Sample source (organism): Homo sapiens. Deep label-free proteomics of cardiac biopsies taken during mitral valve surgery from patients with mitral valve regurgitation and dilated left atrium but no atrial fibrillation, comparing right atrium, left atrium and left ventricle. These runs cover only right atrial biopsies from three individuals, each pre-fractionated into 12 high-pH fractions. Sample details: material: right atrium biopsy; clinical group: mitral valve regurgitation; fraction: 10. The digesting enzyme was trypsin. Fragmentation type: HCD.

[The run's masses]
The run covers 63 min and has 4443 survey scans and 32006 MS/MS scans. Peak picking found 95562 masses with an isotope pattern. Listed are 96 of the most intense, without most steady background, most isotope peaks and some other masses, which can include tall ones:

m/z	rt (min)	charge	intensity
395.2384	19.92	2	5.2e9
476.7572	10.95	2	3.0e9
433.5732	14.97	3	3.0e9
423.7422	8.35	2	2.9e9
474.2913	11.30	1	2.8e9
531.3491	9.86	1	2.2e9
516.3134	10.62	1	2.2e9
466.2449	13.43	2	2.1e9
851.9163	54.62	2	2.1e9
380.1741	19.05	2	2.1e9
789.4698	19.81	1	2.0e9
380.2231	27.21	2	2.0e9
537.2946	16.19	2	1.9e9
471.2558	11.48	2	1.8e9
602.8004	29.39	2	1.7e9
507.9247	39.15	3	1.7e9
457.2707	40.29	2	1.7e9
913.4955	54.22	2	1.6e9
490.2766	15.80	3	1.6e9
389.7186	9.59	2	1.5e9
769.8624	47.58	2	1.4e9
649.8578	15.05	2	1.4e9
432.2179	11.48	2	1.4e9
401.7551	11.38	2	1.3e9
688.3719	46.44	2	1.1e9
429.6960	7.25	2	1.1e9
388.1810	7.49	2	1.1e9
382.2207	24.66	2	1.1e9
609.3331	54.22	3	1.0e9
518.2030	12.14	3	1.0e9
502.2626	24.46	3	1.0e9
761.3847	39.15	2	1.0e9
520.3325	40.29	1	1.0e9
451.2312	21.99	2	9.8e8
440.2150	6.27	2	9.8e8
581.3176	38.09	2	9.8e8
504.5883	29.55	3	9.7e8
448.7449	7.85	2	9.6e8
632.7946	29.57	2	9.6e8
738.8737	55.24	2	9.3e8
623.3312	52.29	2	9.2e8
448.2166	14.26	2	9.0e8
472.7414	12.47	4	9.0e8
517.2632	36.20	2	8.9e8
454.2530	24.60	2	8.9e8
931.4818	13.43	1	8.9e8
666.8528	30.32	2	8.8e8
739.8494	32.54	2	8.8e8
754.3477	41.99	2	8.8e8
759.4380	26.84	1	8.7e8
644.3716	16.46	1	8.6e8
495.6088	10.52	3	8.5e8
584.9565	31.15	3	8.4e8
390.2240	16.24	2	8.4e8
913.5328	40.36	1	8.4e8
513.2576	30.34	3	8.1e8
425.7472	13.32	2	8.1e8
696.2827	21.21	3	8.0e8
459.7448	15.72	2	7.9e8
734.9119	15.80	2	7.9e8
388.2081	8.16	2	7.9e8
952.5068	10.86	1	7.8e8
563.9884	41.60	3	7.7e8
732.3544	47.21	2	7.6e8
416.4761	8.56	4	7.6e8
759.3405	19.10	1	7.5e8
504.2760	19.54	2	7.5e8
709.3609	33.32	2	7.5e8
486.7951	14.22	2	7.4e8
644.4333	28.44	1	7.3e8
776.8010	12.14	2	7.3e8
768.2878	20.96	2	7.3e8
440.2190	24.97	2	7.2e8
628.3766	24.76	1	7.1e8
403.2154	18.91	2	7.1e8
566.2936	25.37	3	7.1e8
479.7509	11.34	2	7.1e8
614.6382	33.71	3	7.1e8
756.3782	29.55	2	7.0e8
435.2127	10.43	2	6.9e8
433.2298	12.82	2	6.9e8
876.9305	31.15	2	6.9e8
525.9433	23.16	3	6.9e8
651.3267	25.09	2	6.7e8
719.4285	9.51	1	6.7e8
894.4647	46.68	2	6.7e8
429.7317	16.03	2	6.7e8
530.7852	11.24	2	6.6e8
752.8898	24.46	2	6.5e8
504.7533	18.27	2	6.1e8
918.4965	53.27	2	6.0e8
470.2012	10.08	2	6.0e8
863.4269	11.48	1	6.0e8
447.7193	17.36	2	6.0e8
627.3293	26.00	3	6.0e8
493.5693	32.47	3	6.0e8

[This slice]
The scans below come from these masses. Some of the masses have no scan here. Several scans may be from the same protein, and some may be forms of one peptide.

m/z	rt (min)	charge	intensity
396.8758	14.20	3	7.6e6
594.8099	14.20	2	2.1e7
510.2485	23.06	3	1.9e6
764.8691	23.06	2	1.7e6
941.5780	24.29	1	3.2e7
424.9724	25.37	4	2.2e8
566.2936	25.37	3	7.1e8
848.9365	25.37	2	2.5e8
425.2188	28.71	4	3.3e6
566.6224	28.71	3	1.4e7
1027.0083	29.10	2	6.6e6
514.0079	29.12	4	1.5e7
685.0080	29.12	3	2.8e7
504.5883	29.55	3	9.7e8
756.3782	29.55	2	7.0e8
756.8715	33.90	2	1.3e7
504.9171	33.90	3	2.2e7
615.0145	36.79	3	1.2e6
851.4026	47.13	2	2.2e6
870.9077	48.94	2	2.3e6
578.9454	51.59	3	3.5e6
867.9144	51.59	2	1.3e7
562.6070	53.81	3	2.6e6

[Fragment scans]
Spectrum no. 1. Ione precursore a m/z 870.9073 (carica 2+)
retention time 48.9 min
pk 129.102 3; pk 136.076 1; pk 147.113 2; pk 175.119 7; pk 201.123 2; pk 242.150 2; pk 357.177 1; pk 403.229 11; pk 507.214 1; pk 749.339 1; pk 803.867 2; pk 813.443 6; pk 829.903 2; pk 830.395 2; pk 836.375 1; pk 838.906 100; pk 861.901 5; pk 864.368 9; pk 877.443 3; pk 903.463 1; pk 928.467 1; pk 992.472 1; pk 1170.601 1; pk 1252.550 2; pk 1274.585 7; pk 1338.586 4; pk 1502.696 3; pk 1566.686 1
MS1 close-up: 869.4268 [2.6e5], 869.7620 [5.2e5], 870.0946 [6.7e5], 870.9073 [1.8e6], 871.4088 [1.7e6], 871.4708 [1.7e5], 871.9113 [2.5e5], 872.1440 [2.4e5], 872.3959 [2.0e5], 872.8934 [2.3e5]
Marked peaks:
y1	175.12
y3	403.23
y7	877.44
y8	992.47
b2	242.15
b4	507.21
b6	749.34
b7	864.37
b11	1338.59
b13	1566.69
y7-CH4SO	813.44
y8-CH4SO	928.47
y10-CH4SO	1170.60
b11-CH4SO	1274.59
b13-CH4SO	1502.70
a7	836.38
precursor-CH4SO^2	838.91
precursor-H2O^2	861.90
ID: LQNEIEDLM(ox)VDVER with a sodium ion in place of a proton (+21.982 Da); the site is not settled
Assignment confidence: 40%
Source protein: Myosin-6 (MYH6, P13533) (or a close relative), if the peptide is right

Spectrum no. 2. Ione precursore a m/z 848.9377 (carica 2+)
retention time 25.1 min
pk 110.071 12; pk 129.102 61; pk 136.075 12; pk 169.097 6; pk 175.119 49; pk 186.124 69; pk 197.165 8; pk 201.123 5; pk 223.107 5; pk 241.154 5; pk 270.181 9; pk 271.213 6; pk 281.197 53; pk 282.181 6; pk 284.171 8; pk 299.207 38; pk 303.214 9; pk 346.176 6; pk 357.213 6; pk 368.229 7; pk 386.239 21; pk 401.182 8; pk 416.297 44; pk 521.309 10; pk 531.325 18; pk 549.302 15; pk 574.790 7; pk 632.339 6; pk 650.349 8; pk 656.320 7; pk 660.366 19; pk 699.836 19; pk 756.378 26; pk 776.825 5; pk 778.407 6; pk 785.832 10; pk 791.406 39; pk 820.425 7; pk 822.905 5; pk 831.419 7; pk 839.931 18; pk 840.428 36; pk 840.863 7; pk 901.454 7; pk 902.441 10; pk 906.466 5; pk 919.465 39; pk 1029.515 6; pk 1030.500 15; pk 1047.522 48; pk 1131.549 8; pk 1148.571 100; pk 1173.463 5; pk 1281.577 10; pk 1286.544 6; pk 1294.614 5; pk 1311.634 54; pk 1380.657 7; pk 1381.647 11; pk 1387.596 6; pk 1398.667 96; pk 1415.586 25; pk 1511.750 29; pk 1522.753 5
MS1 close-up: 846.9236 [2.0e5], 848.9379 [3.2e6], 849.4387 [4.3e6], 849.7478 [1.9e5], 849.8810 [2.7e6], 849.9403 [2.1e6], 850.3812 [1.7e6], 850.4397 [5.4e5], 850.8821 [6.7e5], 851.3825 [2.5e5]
Marked peaks:
y1	175.12
y2	303.21
y3	416.30
y4	531.33
y5	660.37
y6	791.41
y7	919.47
y8	1047.52
y9	1148.57
y9^2	574.79
y10	1311.63
y10^2	656.32
y11	1398.67
y11^2	699.84
y12	1511.75
y12^2	756.38
y13^2	820.43
b2	186.12
b3	299.21
b4	386.24
b5	549.30
b6	650.35
b7	778.41
b8	906.47
b11	1281.58
b13	1522.75
y7-H2O	901.45
y7-NH3	902.44
y8-H2O	1029.52
y8-NH3	1030.50
y9-NH3	1131.55
y10-NH3	1294.61
y11-H2O	1380.66
y11-NH3	1381.65
b2-NH3	169.10
b3-H2O	281.20
b3-NH3	282.18
b4-H2O	368.23
b6-H2O	632.34
a3	271.21
a5	521.31
precursor-H2O^2	839.93
precursor-NH3^2	840.43
internal LS	201.12
internal DLK	357.21
imm(Y)	136.08
ID: GKLSYTQQMEDLKR
Assignment confidence: 99%
Source protein: Myosin-6 (MYH6, P13533)

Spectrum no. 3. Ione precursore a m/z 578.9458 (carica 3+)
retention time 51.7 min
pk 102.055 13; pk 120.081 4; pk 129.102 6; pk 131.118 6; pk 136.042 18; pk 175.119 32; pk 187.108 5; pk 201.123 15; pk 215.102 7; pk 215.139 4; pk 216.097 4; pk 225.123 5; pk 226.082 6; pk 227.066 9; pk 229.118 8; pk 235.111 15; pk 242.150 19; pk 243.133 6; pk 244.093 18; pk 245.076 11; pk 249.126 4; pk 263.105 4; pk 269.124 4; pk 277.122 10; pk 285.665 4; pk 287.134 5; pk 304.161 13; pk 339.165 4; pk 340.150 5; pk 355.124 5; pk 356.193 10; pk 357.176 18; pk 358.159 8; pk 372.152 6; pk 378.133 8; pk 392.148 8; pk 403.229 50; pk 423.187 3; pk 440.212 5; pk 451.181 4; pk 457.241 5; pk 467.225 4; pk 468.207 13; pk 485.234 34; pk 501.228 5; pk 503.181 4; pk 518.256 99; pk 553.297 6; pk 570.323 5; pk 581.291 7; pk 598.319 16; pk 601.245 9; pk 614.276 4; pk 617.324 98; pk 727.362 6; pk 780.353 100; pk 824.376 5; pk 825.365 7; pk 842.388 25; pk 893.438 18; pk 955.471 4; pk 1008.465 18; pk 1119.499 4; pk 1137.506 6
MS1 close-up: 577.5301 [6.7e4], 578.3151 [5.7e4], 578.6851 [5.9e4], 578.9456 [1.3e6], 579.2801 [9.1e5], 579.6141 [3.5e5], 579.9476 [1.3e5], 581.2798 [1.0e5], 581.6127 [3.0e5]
Marked peaks:
y1	175.12
y2	304.16
y3	403.23
y4	518.26
y5	617.32
y6	780.35
y7	893.44
y8	1008.47
y9	1137.51
b2	242.15
b3	356.19
b4	485.23
b5	598.32
b6	727.36
b7	842.39
b8	955.47
y2-NH3	287.13
y4-NH3	501.23
y9-H2O	1119.50
b2-NH3	225.12
b3-NH3	339.17
b4-H2O	467.23
b4-NH3	468.21
b5-NH3	581.29
b7-H2O	824.38
b7-NH3	825.37
a4	457.24
a5	570.32
internal VD-CO	187.11
internal DL-CO	201.12
internal VD	215.10
internal EI-CO	215.14
internal NE-CO	216.10
internal NE-H2O	226.08
internal ED-H2O	227.07
internal DL	229.12
internal M(diox)V-CO	235.11
internal EI	243.13
internal NE	244.09
internal ED	245.08
internal LM(diox)-CO	249.13
internal M(diox)V	263.11
internal LM(diox)	277.12
internal IED-H2O	340.15
internal NEI	357.18
internal IED	358.16
internal QNE	372.15
internal M(diox)VD	378.13
internal DLM(diox)	392.15
imm(E)	102.06
ID: LQNEIEDLM(diox)VDVER
Assignment confidence: 90%
Source protein: Myosin-6 (MYH6, P13533) (or a close relative)

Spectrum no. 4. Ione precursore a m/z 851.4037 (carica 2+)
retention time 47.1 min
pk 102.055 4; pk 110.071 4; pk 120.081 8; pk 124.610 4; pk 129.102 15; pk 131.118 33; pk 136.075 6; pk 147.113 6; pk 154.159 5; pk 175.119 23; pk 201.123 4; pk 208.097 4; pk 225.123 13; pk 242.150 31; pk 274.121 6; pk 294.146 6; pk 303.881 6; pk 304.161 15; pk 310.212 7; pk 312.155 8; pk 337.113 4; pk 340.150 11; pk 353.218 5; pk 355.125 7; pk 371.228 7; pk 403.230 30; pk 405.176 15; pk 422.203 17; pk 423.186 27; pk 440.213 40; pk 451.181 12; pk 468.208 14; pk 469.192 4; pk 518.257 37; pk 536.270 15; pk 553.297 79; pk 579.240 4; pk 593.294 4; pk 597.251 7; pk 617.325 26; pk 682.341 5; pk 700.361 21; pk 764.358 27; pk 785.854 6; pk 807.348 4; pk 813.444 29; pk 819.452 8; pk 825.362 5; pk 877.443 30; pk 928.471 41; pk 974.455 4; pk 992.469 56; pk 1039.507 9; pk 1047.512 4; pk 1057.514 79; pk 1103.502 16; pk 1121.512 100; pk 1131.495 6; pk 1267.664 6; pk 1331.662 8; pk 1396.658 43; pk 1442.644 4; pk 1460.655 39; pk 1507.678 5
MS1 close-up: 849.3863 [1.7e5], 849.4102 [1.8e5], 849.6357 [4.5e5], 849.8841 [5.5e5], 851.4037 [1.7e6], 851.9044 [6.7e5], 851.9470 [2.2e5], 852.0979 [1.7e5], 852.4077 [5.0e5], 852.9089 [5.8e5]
Compared with scan 3, this peptide measures about 33.02 Da lighter. Shared peaks include that scan's b2, y1, y2, y3, y4 and y5.
Marked peaks:
y1	175.12
y2	304.16
y3	403.23
y4	518.26
y5	617.33
y6	764.36
y7	877.44
y8	992.47
y9	1121.51
y12	1460.66
b2	242.15
b4	468.21
b7	825.36
y6-CH4SO	700.36
y7-CH4SO	813.44
y8-CH4SO	928.47
y8-H2O	974.46
y9-CH4SO	1057.51
y9-H2O	1103.50
y12-CH4SO	1396.66
y12-H2O	1442.64
y13-H2O^2	785.85
b2-NH3	225.12
b4-NH3	451.18
b7-H2O	807.35
a4	440.21
internal QN(-nh3)E-H2O	337.11
internal N(-nh3)EI	340.15
internal QN(-nh3)E	355.13
internal N(-nh3)EIE	469.19
imm(E)	102.06
ID: LQN(-nh3)EIEDLM(ox)VDVER
Assignment confidence: 75%
Source protein: Myosin-6 (MYH6, P13533) (or a close relative), if the peptide is right

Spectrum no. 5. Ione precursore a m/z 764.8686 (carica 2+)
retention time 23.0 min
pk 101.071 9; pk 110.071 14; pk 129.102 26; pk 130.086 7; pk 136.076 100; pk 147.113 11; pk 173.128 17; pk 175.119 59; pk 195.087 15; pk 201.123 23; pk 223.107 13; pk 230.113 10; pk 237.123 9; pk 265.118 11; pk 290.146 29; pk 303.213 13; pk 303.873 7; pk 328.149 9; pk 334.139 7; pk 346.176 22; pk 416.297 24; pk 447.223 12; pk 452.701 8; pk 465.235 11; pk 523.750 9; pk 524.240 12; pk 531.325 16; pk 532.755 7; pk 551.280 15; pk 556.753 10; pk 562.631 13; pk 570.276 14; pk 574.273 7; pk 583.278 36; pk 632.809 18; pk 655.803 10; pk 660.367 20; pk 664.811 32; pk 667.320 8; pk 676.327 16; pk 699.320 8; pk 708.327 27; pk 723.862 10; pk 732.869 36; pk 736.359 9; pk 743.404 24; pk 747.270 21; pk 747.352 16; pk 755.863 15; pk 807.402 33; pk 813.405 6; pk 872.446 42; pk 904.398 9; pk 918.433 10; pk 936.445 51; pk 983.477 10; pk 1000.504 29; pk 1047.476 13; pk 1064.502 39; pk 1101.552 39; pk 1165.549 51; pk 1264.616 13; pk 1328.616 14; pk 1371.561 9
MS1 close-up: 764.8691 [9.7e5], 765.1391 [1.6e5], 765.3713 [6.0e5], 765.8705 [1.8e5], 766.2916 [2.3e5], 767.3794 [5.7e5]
Compared with scan 2, the neutral mass is about 168.14 Da lighter. Shared peaks include that scan's y1, y2, y3, y4 and y5.
Marked peaks:
y1	175.12
y2	303.21
y3	416.30
y4	531.33
y5	660.37
y6	807.40
y7	936.45
y8	1064.50
y8^2	532.76
y9	1165.55
y9^2	583.28
y10	1328.62
y10^2	664.81
y11^2	708.33
b2	201.12
b4	465.24
y6-CH4SO	743.40
y7-CH4SO	872.45
y7-H2O	918.43
y8-CH4SO	1000.50
y8-NH3	1047.48
y8-H2O^2	523.75
y8-NH3^2	524.24
y9-CH4SO	1101.55
y9-CH4SO^2	551.28
y9-H2O^2	574.27
y10-CH4SO	1264.62
y10-CH4SO^2	632.81
y10-H2O^2	655.80
y11-CH4SO^2	676.33
y11-H2O^2	699.32
b3-H2O	346.18
b4-H2O	447.22
a2	173.13
precursor-CH4SO^2	732.87
precursor-H2O^2	755.86
internal TQ	230.11
internal YT-CO	237.12
internal YT	265.12
imm(Q)	101.07
imm(Y)	136.08
ID: LSYTQQ(deam)M(ox)EDLKR
Assignment confidence: 99%
Source protein: Myosin-6 (MYH6, P13533)

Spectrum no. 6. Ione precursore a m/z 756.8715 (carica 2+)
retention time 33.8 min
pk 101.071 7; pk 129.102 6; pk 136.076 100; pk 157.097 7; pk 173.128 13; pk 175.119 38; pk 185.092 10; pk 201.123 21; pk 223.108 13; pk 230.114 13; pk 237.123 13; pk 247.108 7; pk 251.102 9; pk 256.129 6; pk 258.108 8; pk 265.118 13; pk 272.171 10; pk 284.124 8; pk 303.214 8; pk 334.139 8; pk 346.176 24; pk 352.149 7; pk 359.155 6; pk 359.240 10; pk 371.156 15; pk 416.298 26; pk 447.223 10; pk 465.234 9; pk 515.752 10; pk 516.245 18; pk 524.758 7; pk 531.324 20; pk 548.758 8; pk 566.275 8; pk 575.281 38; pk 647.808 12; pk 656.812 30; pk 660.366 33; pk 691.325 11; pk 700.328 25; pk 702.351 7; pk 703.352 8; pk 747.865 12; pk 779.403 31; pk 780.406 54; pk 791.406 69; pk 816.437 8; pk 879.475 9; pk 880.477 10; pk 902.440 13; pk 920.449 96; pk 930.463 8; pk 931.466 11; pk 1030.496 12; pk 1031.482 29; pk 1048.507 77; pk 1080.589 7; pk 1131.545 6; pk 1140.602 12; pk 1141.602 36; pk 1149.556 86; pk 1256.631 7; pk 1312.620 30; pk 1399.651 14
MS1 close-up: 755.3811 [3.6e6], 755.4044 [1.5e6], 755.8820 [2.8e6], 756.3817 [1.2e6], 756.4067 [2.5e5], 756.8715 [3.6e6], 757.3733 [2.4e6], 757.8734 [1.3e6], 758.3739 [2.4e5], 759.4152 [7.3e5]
Relative to scan 5, the neutral mass is about 15.99 Da lighter. Shared peaks include that scan's b2, b4, y1, y2, y3, y4 and y5. Moved by the same mass, divided by the ion's charge: scan 5's y6 to 791.41, y7 to 920.45, y8 to 1048.51, y8^2 to 524.76, y9 to 1149.56.
Marked peaks:
y1	175.12
y2	303.21
y3	416.30
y4	531.32
y5	660.37
y6	791.41
y7	920.45
y8	1048.51
y8^2	524.76
y9	1149.56
y9^2	575.28
y10	1312.62
y10^2	656.81
y11	1399.65
y11^2	700.33
b2	201.12
b4	465.23
y7-H2O	902.44
y8-H2O	1030.50
y8-NH3	1031.48
y8-H2O^2	515.75
y8-NH3^2	516.25
y9-H2O	1131.55
y9-H2O^2	566.28
y10-H2O^2	647.81
y11-H2O^2	691.33
b3-H2O	346.18
b4-H2O	447.22
a2	173.13
precursor-H2O^2	747.87
internal SY-CO	223.11
internal TQ	230.11
internal YT-CO	237.12
internal YT-H2O	247.11
internal SY	251.10
internal QQ(deam)	258.11
internal YT	265.12
internal SYT-H2O	334.14
internal SYT	352.15
internal TQQ(deam)	359.16
imm(Q)	101.07
imm(Y)	136.08
ID: LSYTQQ(deam)MEDLKR
Assignment confidence: 98%
Source protein: Myosin-6 (MYH6, P13533)

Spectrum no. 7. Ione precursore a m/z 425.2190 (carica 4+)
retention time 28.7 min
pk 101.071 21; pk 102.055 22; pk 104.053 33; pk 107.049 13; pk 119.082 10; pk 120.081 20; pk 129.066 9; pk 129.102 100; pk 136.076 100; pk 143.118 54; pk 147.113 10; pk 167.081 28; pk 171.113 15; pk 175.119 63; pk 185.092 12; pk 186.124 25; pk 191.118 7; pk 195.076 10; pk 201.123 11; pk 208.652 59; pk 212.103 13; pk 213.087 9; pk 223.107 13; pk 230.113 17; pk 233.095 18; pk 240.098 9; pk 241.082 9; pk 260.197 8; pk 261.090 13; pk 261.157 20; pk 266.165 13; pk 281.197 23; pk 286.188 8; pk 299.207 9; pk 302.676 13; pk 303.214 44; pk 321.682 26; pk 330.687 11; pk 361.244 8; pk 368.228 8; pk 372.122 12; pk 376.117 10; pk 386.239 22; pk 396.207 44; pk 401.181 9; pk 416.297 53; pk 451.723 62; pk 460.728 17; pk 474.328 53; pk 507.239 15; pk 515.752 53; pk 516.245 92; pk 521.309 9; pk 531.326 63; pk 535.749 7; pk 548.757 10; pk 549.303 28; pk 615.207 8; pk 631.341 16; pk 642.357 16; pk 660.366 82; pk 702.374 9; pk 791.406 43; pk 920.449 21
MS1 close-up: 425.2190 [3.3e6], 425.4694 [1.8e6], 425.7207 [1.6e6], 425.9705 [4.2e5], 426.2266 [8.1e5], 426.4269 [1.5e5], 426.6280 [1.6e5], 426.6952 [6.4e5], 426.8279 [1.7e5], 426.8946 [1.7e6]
Against scan 2, this peptide measures about 0.99 Da heavier. Shared peaks include that scan's b4, b5, y1, y2, y3, y4, y5 and y6. Shifted by that mass: that scan's y7 to 920.45.
Marked peaks:
y1	175.12
y2	303.21
y3	416.30
y3^2	208.65
y4	531.33
y4^2	266.17
y5	660.37
y5^2	330.69
y6	791.41
y6^2	396.21
y7	920.45
y7^2	460.73
b2	186.12
b3	299.21
b4	386.24
b5	549.30
y2-NH3	286.19
y5-H2O	642.36
y5-H2O^2	321.68
y7-H2O^2	451.72
y8-H2O^2	515.75
y8-NH3^2	516.25
b3-H2O	281.20
b4-H2O	368.23
a5	521.31
internal LS	201.12
internal TQ-H2O	212.10
internal TQ	230.11
internal Q(deam)M-CO	233.10
internal Q(deam)M	261.09
internal MED	376.12
imm(Q)	101.07
imm(E)	102.06
imm(M)	104.05
imm(Y)	136.08
ID: GKLSYTQQ(deam)MEDLKR
Assignment confidence: 98%
Source protein: Myosin-6 (MYH6, P13533)

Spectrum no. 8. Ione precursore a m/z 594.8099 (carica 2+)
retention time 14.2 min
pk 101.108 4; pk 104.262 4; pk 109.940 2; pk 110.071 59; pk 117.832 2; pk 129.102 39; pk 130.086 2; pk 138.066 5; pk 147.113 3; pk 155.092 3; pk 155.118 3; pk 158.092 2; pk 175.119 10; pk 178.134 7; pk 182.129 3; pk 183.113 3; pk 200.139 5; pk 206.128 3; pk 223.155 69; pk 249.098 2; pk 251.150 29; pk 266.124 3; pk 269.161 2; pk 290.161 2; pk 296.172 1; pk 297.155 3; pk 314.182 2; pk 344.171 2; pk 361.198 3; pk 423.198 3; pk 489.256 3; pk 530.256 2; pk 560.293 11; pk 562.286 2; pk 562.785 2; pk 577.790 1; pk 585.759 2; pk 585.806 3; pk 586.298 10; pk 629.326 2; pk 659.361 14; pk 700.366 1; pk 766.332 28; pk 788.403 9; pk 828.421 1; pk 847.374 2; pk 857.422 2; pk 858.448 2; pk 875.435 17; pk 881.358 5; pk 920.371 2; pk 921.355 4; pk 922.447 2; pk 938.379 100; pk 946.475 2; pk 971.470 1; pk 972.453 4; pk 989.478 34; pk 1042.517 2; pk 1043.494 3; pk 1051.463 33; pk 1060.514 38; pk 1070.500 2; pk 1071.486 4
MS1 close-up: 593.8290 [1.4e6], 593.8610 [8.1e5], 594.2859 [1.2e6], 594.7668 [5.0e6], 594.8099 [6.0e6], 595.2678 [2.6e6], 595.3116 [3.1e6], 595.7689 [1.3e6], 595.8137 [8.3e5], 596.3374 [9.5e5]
Marked peaks:
y1	175.12
y2	361.20
y3	489.26
y4	560.29
y5	659.36
y6	788.40
y7	875.44
y8	989.48
y9	1060.51
b2	200.14
b3	314.18
b5	530.26
b6	629.33
b7	700.37
b8	828.42
y1-NH3	158.09
y2-NH3	344.17
y7-H2O	857.42
y8-H2O	971.47
y8-NH3	972.45
y9-NH3	1043.49
b2-H2O	182.13
b2-NH3	183.11
b3-H2O	296.17
b3-NH3	297.16
a1	101.11
precursor-H2O^2	585.81
precursor-NH3^2	586.30
ID: KANSEVAQWR
Assignment confidence: 99%
Source protein: Myosin-6 (MYH6, P13533) (or a close relative)

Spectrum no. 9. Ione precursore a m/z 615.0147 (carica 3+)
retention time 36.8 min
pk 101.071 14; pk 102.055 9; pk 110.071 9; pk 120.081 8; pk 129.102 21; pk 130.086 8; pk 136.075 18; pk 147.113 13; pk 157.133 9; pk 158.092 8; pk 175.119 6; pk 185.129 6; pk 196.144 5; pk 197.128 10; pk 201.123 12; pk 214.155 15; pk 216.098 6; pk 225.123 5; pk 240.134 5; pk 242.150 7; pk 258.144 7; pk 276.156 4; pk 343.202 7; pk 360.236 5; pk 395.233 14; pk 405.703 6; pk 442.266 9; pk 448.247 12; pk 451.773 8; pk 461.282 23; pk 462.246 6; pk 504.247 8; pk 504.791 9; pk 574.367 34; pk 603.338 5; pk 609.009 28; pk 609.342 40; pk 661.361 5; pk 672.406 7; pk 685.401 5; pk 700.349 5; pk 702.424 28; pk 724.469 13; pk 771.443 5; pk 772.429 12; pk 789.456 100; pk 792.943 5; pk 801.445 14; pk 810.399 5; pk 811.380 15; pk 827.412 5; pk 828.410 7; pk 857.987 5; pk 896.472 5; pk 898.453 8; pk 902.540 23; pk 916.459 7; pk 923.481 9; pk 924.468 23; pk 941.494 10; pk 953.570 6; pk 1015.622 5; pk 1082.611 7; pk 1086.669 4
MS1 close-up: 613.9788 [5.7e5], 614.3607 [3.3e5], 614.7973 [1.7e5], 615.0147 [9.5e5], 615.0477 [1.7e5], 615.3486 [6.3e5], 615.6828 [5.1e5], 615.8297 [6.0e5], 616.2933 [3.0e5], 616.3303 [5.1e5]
Marked peaks:
y1	147.11
y3	360.24
y4	461.28
y5	574.37
y6	702.42
y7	789.46
y7^2	395.23
y8	902.54
y8^2	451.77
y9	1015.62
y10	1086.67
y12^2	672.41
y14^2	801.45
y15^2	857.99
b2	242.15
b7	828.41
b8	941.49
y1-H2O	129.10
y1-NH3	130.09
y6-NH3	685.40
y7-H2O	771.44
y7-NH3	772.43
b2-NH3	225.12
b7-H2O	810.40
b7-NH3	811.38
b7-H2O^2	405.70
b8-H2O	923.48
b8-NH3	924.47
b8-H2O^2	462.25
a1	101.07
a2	214.16
a3	343.20
precursor-H2O^3	609.01
precursor-NH3^3	609.34
internal AL-CO	157.13
internal AL	185.13
internal IS	201.12
internal SQ	216.10
internal EK-H2O	240.13
internal EK	258.14
internal KEAL	442.27
imm(E)	102.06
ID: QLEEKEALISQLTRGK
Assignment confidence: 99%
Source protein: Myosin-6 (MYH6, P13533)

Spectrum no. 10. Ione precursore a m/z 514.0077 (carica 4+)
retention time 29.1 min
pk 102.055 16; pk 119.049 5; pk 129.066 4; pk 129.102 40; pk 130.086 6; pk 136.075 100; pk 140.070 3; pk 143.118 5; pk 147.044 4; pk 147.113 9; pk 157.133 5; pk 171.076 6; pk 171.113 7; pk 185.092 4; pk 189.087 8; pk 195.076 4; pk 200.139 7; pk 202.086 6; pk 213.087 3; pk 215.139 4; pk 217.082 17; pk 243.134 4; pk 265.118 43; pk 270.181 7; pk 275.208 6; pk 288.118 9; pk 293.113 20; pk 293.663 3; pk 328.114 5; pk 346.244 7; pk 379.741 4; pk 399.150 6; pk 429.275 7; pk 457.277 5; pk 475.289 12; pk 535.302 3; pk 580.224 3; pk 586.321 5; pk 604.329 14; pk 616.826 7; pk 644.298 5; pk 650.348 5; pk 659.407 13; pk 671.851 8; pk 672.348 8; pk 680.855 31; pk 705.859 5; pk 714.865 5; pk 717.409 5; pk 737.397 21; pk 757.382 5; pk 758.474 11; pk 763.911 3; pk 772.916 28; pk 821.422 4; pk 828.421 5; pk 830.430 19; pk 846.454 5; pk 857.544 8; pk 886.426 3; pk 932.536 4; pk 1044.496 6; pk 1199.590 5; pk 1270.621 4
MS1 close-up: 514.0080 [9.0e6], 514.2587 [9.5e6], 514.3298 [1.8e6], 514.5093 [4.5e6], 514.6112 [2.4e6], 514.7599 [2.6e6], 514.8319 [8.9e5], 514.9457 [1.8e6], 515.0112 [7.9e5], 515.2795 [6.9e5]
Marked peaks:
y1	147.11
y2	275.21
y3	346.24
y4	475.29
y5	604.33
y6	717.41
y7	846.45
y10^2	616.83
y11^2	680.86
y12^2	737.40
y13^2	772.92
y14^2	830.43
b2	293.11
b5	580.22
y1-H2O	129.10
y1-NH3	130.09
y4-H2O	457.28
y5-H2O	586.32
y5-H2O^2	293.66
y11-H2O^2	671.85
y11-NH3^2	672.35
y13-H2O^2	763.91
y14-H2O^2	821.42
a2	265.12
internal TD-CO	189.09
internal AK	200.14
internal EL-CO	215.14
internal TD	217.08
internal EL	243.13
internal TDA	288.12
imm(E)	102.06
imm(Y)	136.08
ID: YETDAIQRTEELEEAKK
Assignment confidence: 99%
Source protein: Myosin-6 (MYH6, P13533) (or a close relative)
Further peaks fit a co-eluting peptide: GIVVGIKVDK, charge 2, m/z 514.33; its peaks: b2 171.11, b3 270.18, y6 659.41, y7 758.47, y8 857.54

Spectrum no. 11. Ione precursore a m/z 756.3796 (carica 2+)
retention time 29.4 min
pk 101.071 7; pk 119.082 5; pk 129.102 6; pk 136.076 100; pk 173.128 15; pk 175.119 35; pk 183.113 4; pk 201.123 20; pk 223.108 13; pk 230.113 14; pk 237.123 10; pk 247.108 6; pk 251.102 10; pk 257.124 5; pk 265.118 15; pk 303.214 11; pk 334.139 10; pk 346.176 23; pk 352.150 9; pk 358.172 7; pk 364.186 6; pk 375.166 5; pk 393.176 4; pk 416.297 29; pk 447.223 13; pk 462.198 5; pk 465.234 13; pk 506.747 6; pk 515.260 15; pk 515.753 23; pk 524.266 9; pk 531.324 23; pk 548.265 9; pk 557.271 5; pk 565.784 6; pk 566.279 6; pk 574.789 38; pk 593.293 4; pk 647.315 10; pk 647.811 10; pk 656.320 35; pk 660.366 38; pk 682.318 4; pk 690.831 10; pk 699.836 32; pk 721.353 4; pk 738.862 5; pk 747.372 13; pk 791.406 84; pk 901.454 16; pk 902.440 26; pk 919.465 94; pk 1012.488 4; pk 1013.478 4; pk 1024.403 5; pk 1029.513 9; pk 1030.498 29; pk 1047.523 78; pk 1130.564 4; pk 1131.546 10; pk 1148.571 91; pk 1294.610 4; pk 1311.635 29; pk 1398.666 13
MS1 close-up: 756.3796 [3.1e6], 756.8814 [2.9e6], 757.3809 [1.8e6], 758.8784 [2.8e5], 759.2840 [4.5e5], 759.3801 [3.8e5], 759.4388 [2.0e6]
Compared with scan 6, this peptide measures about 0.98 Da lighter. The peaks in common include scan 6's b2, b4, y1, y2, y3, y4, y5 and y6. Moved by the same mass, divided by the ion's charge: scan 6's y7 to 919.47, y8 to 1047.52, y8^2 to 524.27, y9 to 1148.57, y9^2 to 574.79.
Marked peaks:
y1	175.12
y2	303.21
y3	416.30
y4	531.32
y5	660.37
y6	791.41
y7	919.47
y8	1047.52
y8^2	524.27
y9	1148.57
y9^2	574.79
y10	1311.64
y10^2	656.32
y11	1398.67
y11^2	699.84
b2	201.12
b3	364.19
b4	465.23
b5	593.29
b6	721.35
y7-H2O	901.45
y7-NH3	902.44
y8-H2O	1029.51
y8-NH3	1030.50
y8-H2O^2	515.26
y8-NH3^2	515.75
y9-H2O	1130.56
y9-NH3	1131.55
y9-H2O^2	565.78
y9-NH3^2	566.28
y10-NH3	1294.61
y10-H2O^2	647.32
y10-NH3^2	647.81
y11-H2O^2	690.83
b2-H2O	183.11
b3-H2O	346.18
b4-H2O	447.22
a2	173.13
precursor-H2O^2	747.37
internal SY-CO	223.11
internal TQ	230.11
internal YT-CO	237.12
internal YT-H2O	247.11
internal SY	251.10
internal QQ	257.12
internal YT	265.12
internal SYT-H2O	334.14
internal SYT	352.15
internal TQQ	358.17
internal YTQ-H2O	375.17
internal YTQ	393.18
imm(Q)	101.07
imm(Y)	136.08
ID: LSYTQQMEDLKR
Assignment confidence: 99%
Source protein: Myosin-6 (MYH6, P13533)

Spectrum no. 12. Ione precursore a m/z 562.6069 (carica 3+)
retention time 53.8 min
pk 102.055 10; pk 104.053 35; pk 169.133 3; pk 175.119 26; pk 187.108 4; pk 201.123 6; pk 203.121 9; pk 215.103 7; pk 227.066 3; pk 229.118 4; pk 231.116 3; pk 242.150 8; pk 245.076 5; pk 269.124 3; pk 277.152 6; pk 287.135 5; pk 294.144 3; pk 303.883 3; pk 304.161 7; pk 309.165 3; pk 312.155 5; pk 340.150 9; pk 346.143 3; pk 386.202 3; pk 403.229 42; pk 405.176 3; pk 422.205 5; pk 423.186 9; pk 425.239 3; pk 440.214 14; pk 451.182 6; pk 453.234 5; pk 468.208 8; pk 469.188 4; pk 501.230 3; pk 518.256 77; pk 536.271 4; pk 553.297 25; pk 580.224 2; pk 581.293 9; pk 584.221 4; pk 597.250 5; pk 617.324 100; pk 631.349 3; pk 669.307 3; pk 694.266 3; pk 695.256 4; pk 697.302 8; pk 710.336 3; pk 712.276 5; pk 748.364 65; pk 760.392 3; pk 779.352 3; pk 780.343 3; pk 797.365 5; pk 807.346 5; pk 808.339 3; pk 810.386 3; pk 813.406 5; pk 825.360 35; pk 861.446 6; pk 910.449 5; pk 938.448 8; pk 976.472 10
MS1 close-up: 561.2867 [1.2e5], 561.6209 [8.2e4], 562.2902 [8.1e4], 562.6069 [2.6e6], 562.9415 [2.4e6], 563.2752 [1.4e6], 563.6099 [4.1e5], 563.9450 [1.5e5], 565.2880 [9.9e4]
Compared with scan 3, this peptide measures about 49.02 Da lighter. The peaks in common include scan 3's b2, y1, y2, y3, y4 and y5.
Marked peaks:
y1	175.12
y2	304.16
y3	403.23
y4	518.26
y5	617.32
y5^2	309.17
y6	748.36
y7	861.45
y8	976.47
b2	242.15
b4	468.21
b5	581.29
b6	710.34
b7	825.36
b8	938.45
y2-NH3	287.14
y3-NH3	386.20
y4-NH3	501.23
b4-NH3	451.18
b7-H2O	807.35
b7-NH3	808.34
a4	440.21
a5	553.30
a7	797.37
a8	910.45
internal VD-CO	187.11
internal DL-CO	201.12
internal MV-CO	203.12
internal VD	215.10
internal N(-nh3)E	227.07
internal DL	229.12
internal MV	231.12
internal ED	245.08
internal N(-nh3)EI	340.15
internal MVD	346.14
imm(E)	102.06
imm(M)	104.05
ID: LQN(-nh3)EIEDLMVDVER
Assignment confidence: 70%
Source protein: Myosin-6 (MYH6, P13533) (or a close relative), if the peptide is right

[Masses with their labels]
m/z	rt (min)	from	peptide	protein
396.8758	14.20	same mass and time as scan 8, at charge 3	KANSEVAQWR	MYH6 (or a close relative)
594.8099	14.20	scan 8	KANSEVAQWR	MYH6 (or a close relative)
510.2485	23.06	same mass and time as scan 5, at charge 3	LSYTQQ(deam)M(ox)EDLKR	MYH6
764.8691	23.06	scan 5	LSYTQQ(deam)M(ox)EDLKR	MYH6
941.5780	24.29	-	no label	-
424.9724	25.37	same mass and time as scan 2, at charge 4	GKLSYTQQMEDLKR	MYH6
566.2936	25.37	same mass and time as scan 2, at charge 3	GKLSYTQQMEDLKR	MYH6
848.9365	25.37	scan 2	GKLSYTQQMEDLKR	MYH6
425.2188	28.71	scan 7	GKLSYTQQ(deam)MEDLKR	MYH6
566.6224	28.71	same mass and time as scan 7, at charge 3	GKLSYTQQ(deam)MEDLKR	MYH6
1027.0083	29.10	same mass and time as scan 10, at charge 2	YETDAIQRTEELEEAKK	MYH6 (or a close relative)
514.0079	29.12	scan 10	YETDAIQRTEELEEAKK	MYH6 (or a close relative)
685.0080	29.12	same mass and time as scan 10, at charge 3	YETDAIQRTEELEEAKK	MYH6 (or a close relative)
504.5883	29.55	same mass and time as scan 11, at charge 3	LSYTQQMEDLKR	MYH6
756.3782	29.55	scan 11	LSYTQQMEDLKR	MYH6
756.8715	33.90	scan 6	LSYTQQ(deam)MEDLKR	MYH6
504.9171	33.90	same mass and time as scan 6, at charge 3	LSYTQQ(deam)MEDLKR	MYH6
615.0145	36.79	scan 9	QLEEKEALISQLTRGK	MYH6
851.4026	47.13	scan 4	LQN(-nh3)EIEDLM(ox)VDVER (uncertain)	MYH6 (or a close relative), if the peptide is right
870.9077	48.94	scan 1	LQNEIEDLM(ox)VDVER plus a sodium ion in place of a proton (+21.982 Da), site not determined (only a guess)	MYH6 (or a close relative), if the peptide is right
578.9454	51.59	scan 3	LQNEIEDLM(diox)VDVER	MYH6 (or a close relative)
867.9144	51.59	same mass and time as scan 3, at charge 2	LQNEIEDLM(diox)VDVER	MYH6 (or a close relative)
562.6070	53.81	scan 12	LQN(-nh3)EIEDLMVDVER (uncertain)	MYH6 (or a close relative), if the peptide is right

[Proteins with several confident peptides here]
- Scans 2, 3, 5, 6, 7, 8, 9, 10 and 11: 6 peptides of Myosin-6 (MYH6, P13533). These scans cover residues 1292-1319, 1365-1374, 1377-1393 and 1423-1436 of its 1939 residues. 3 of the peptides could also come from a close relative. Scans 1, 4 and 12 may belong here too.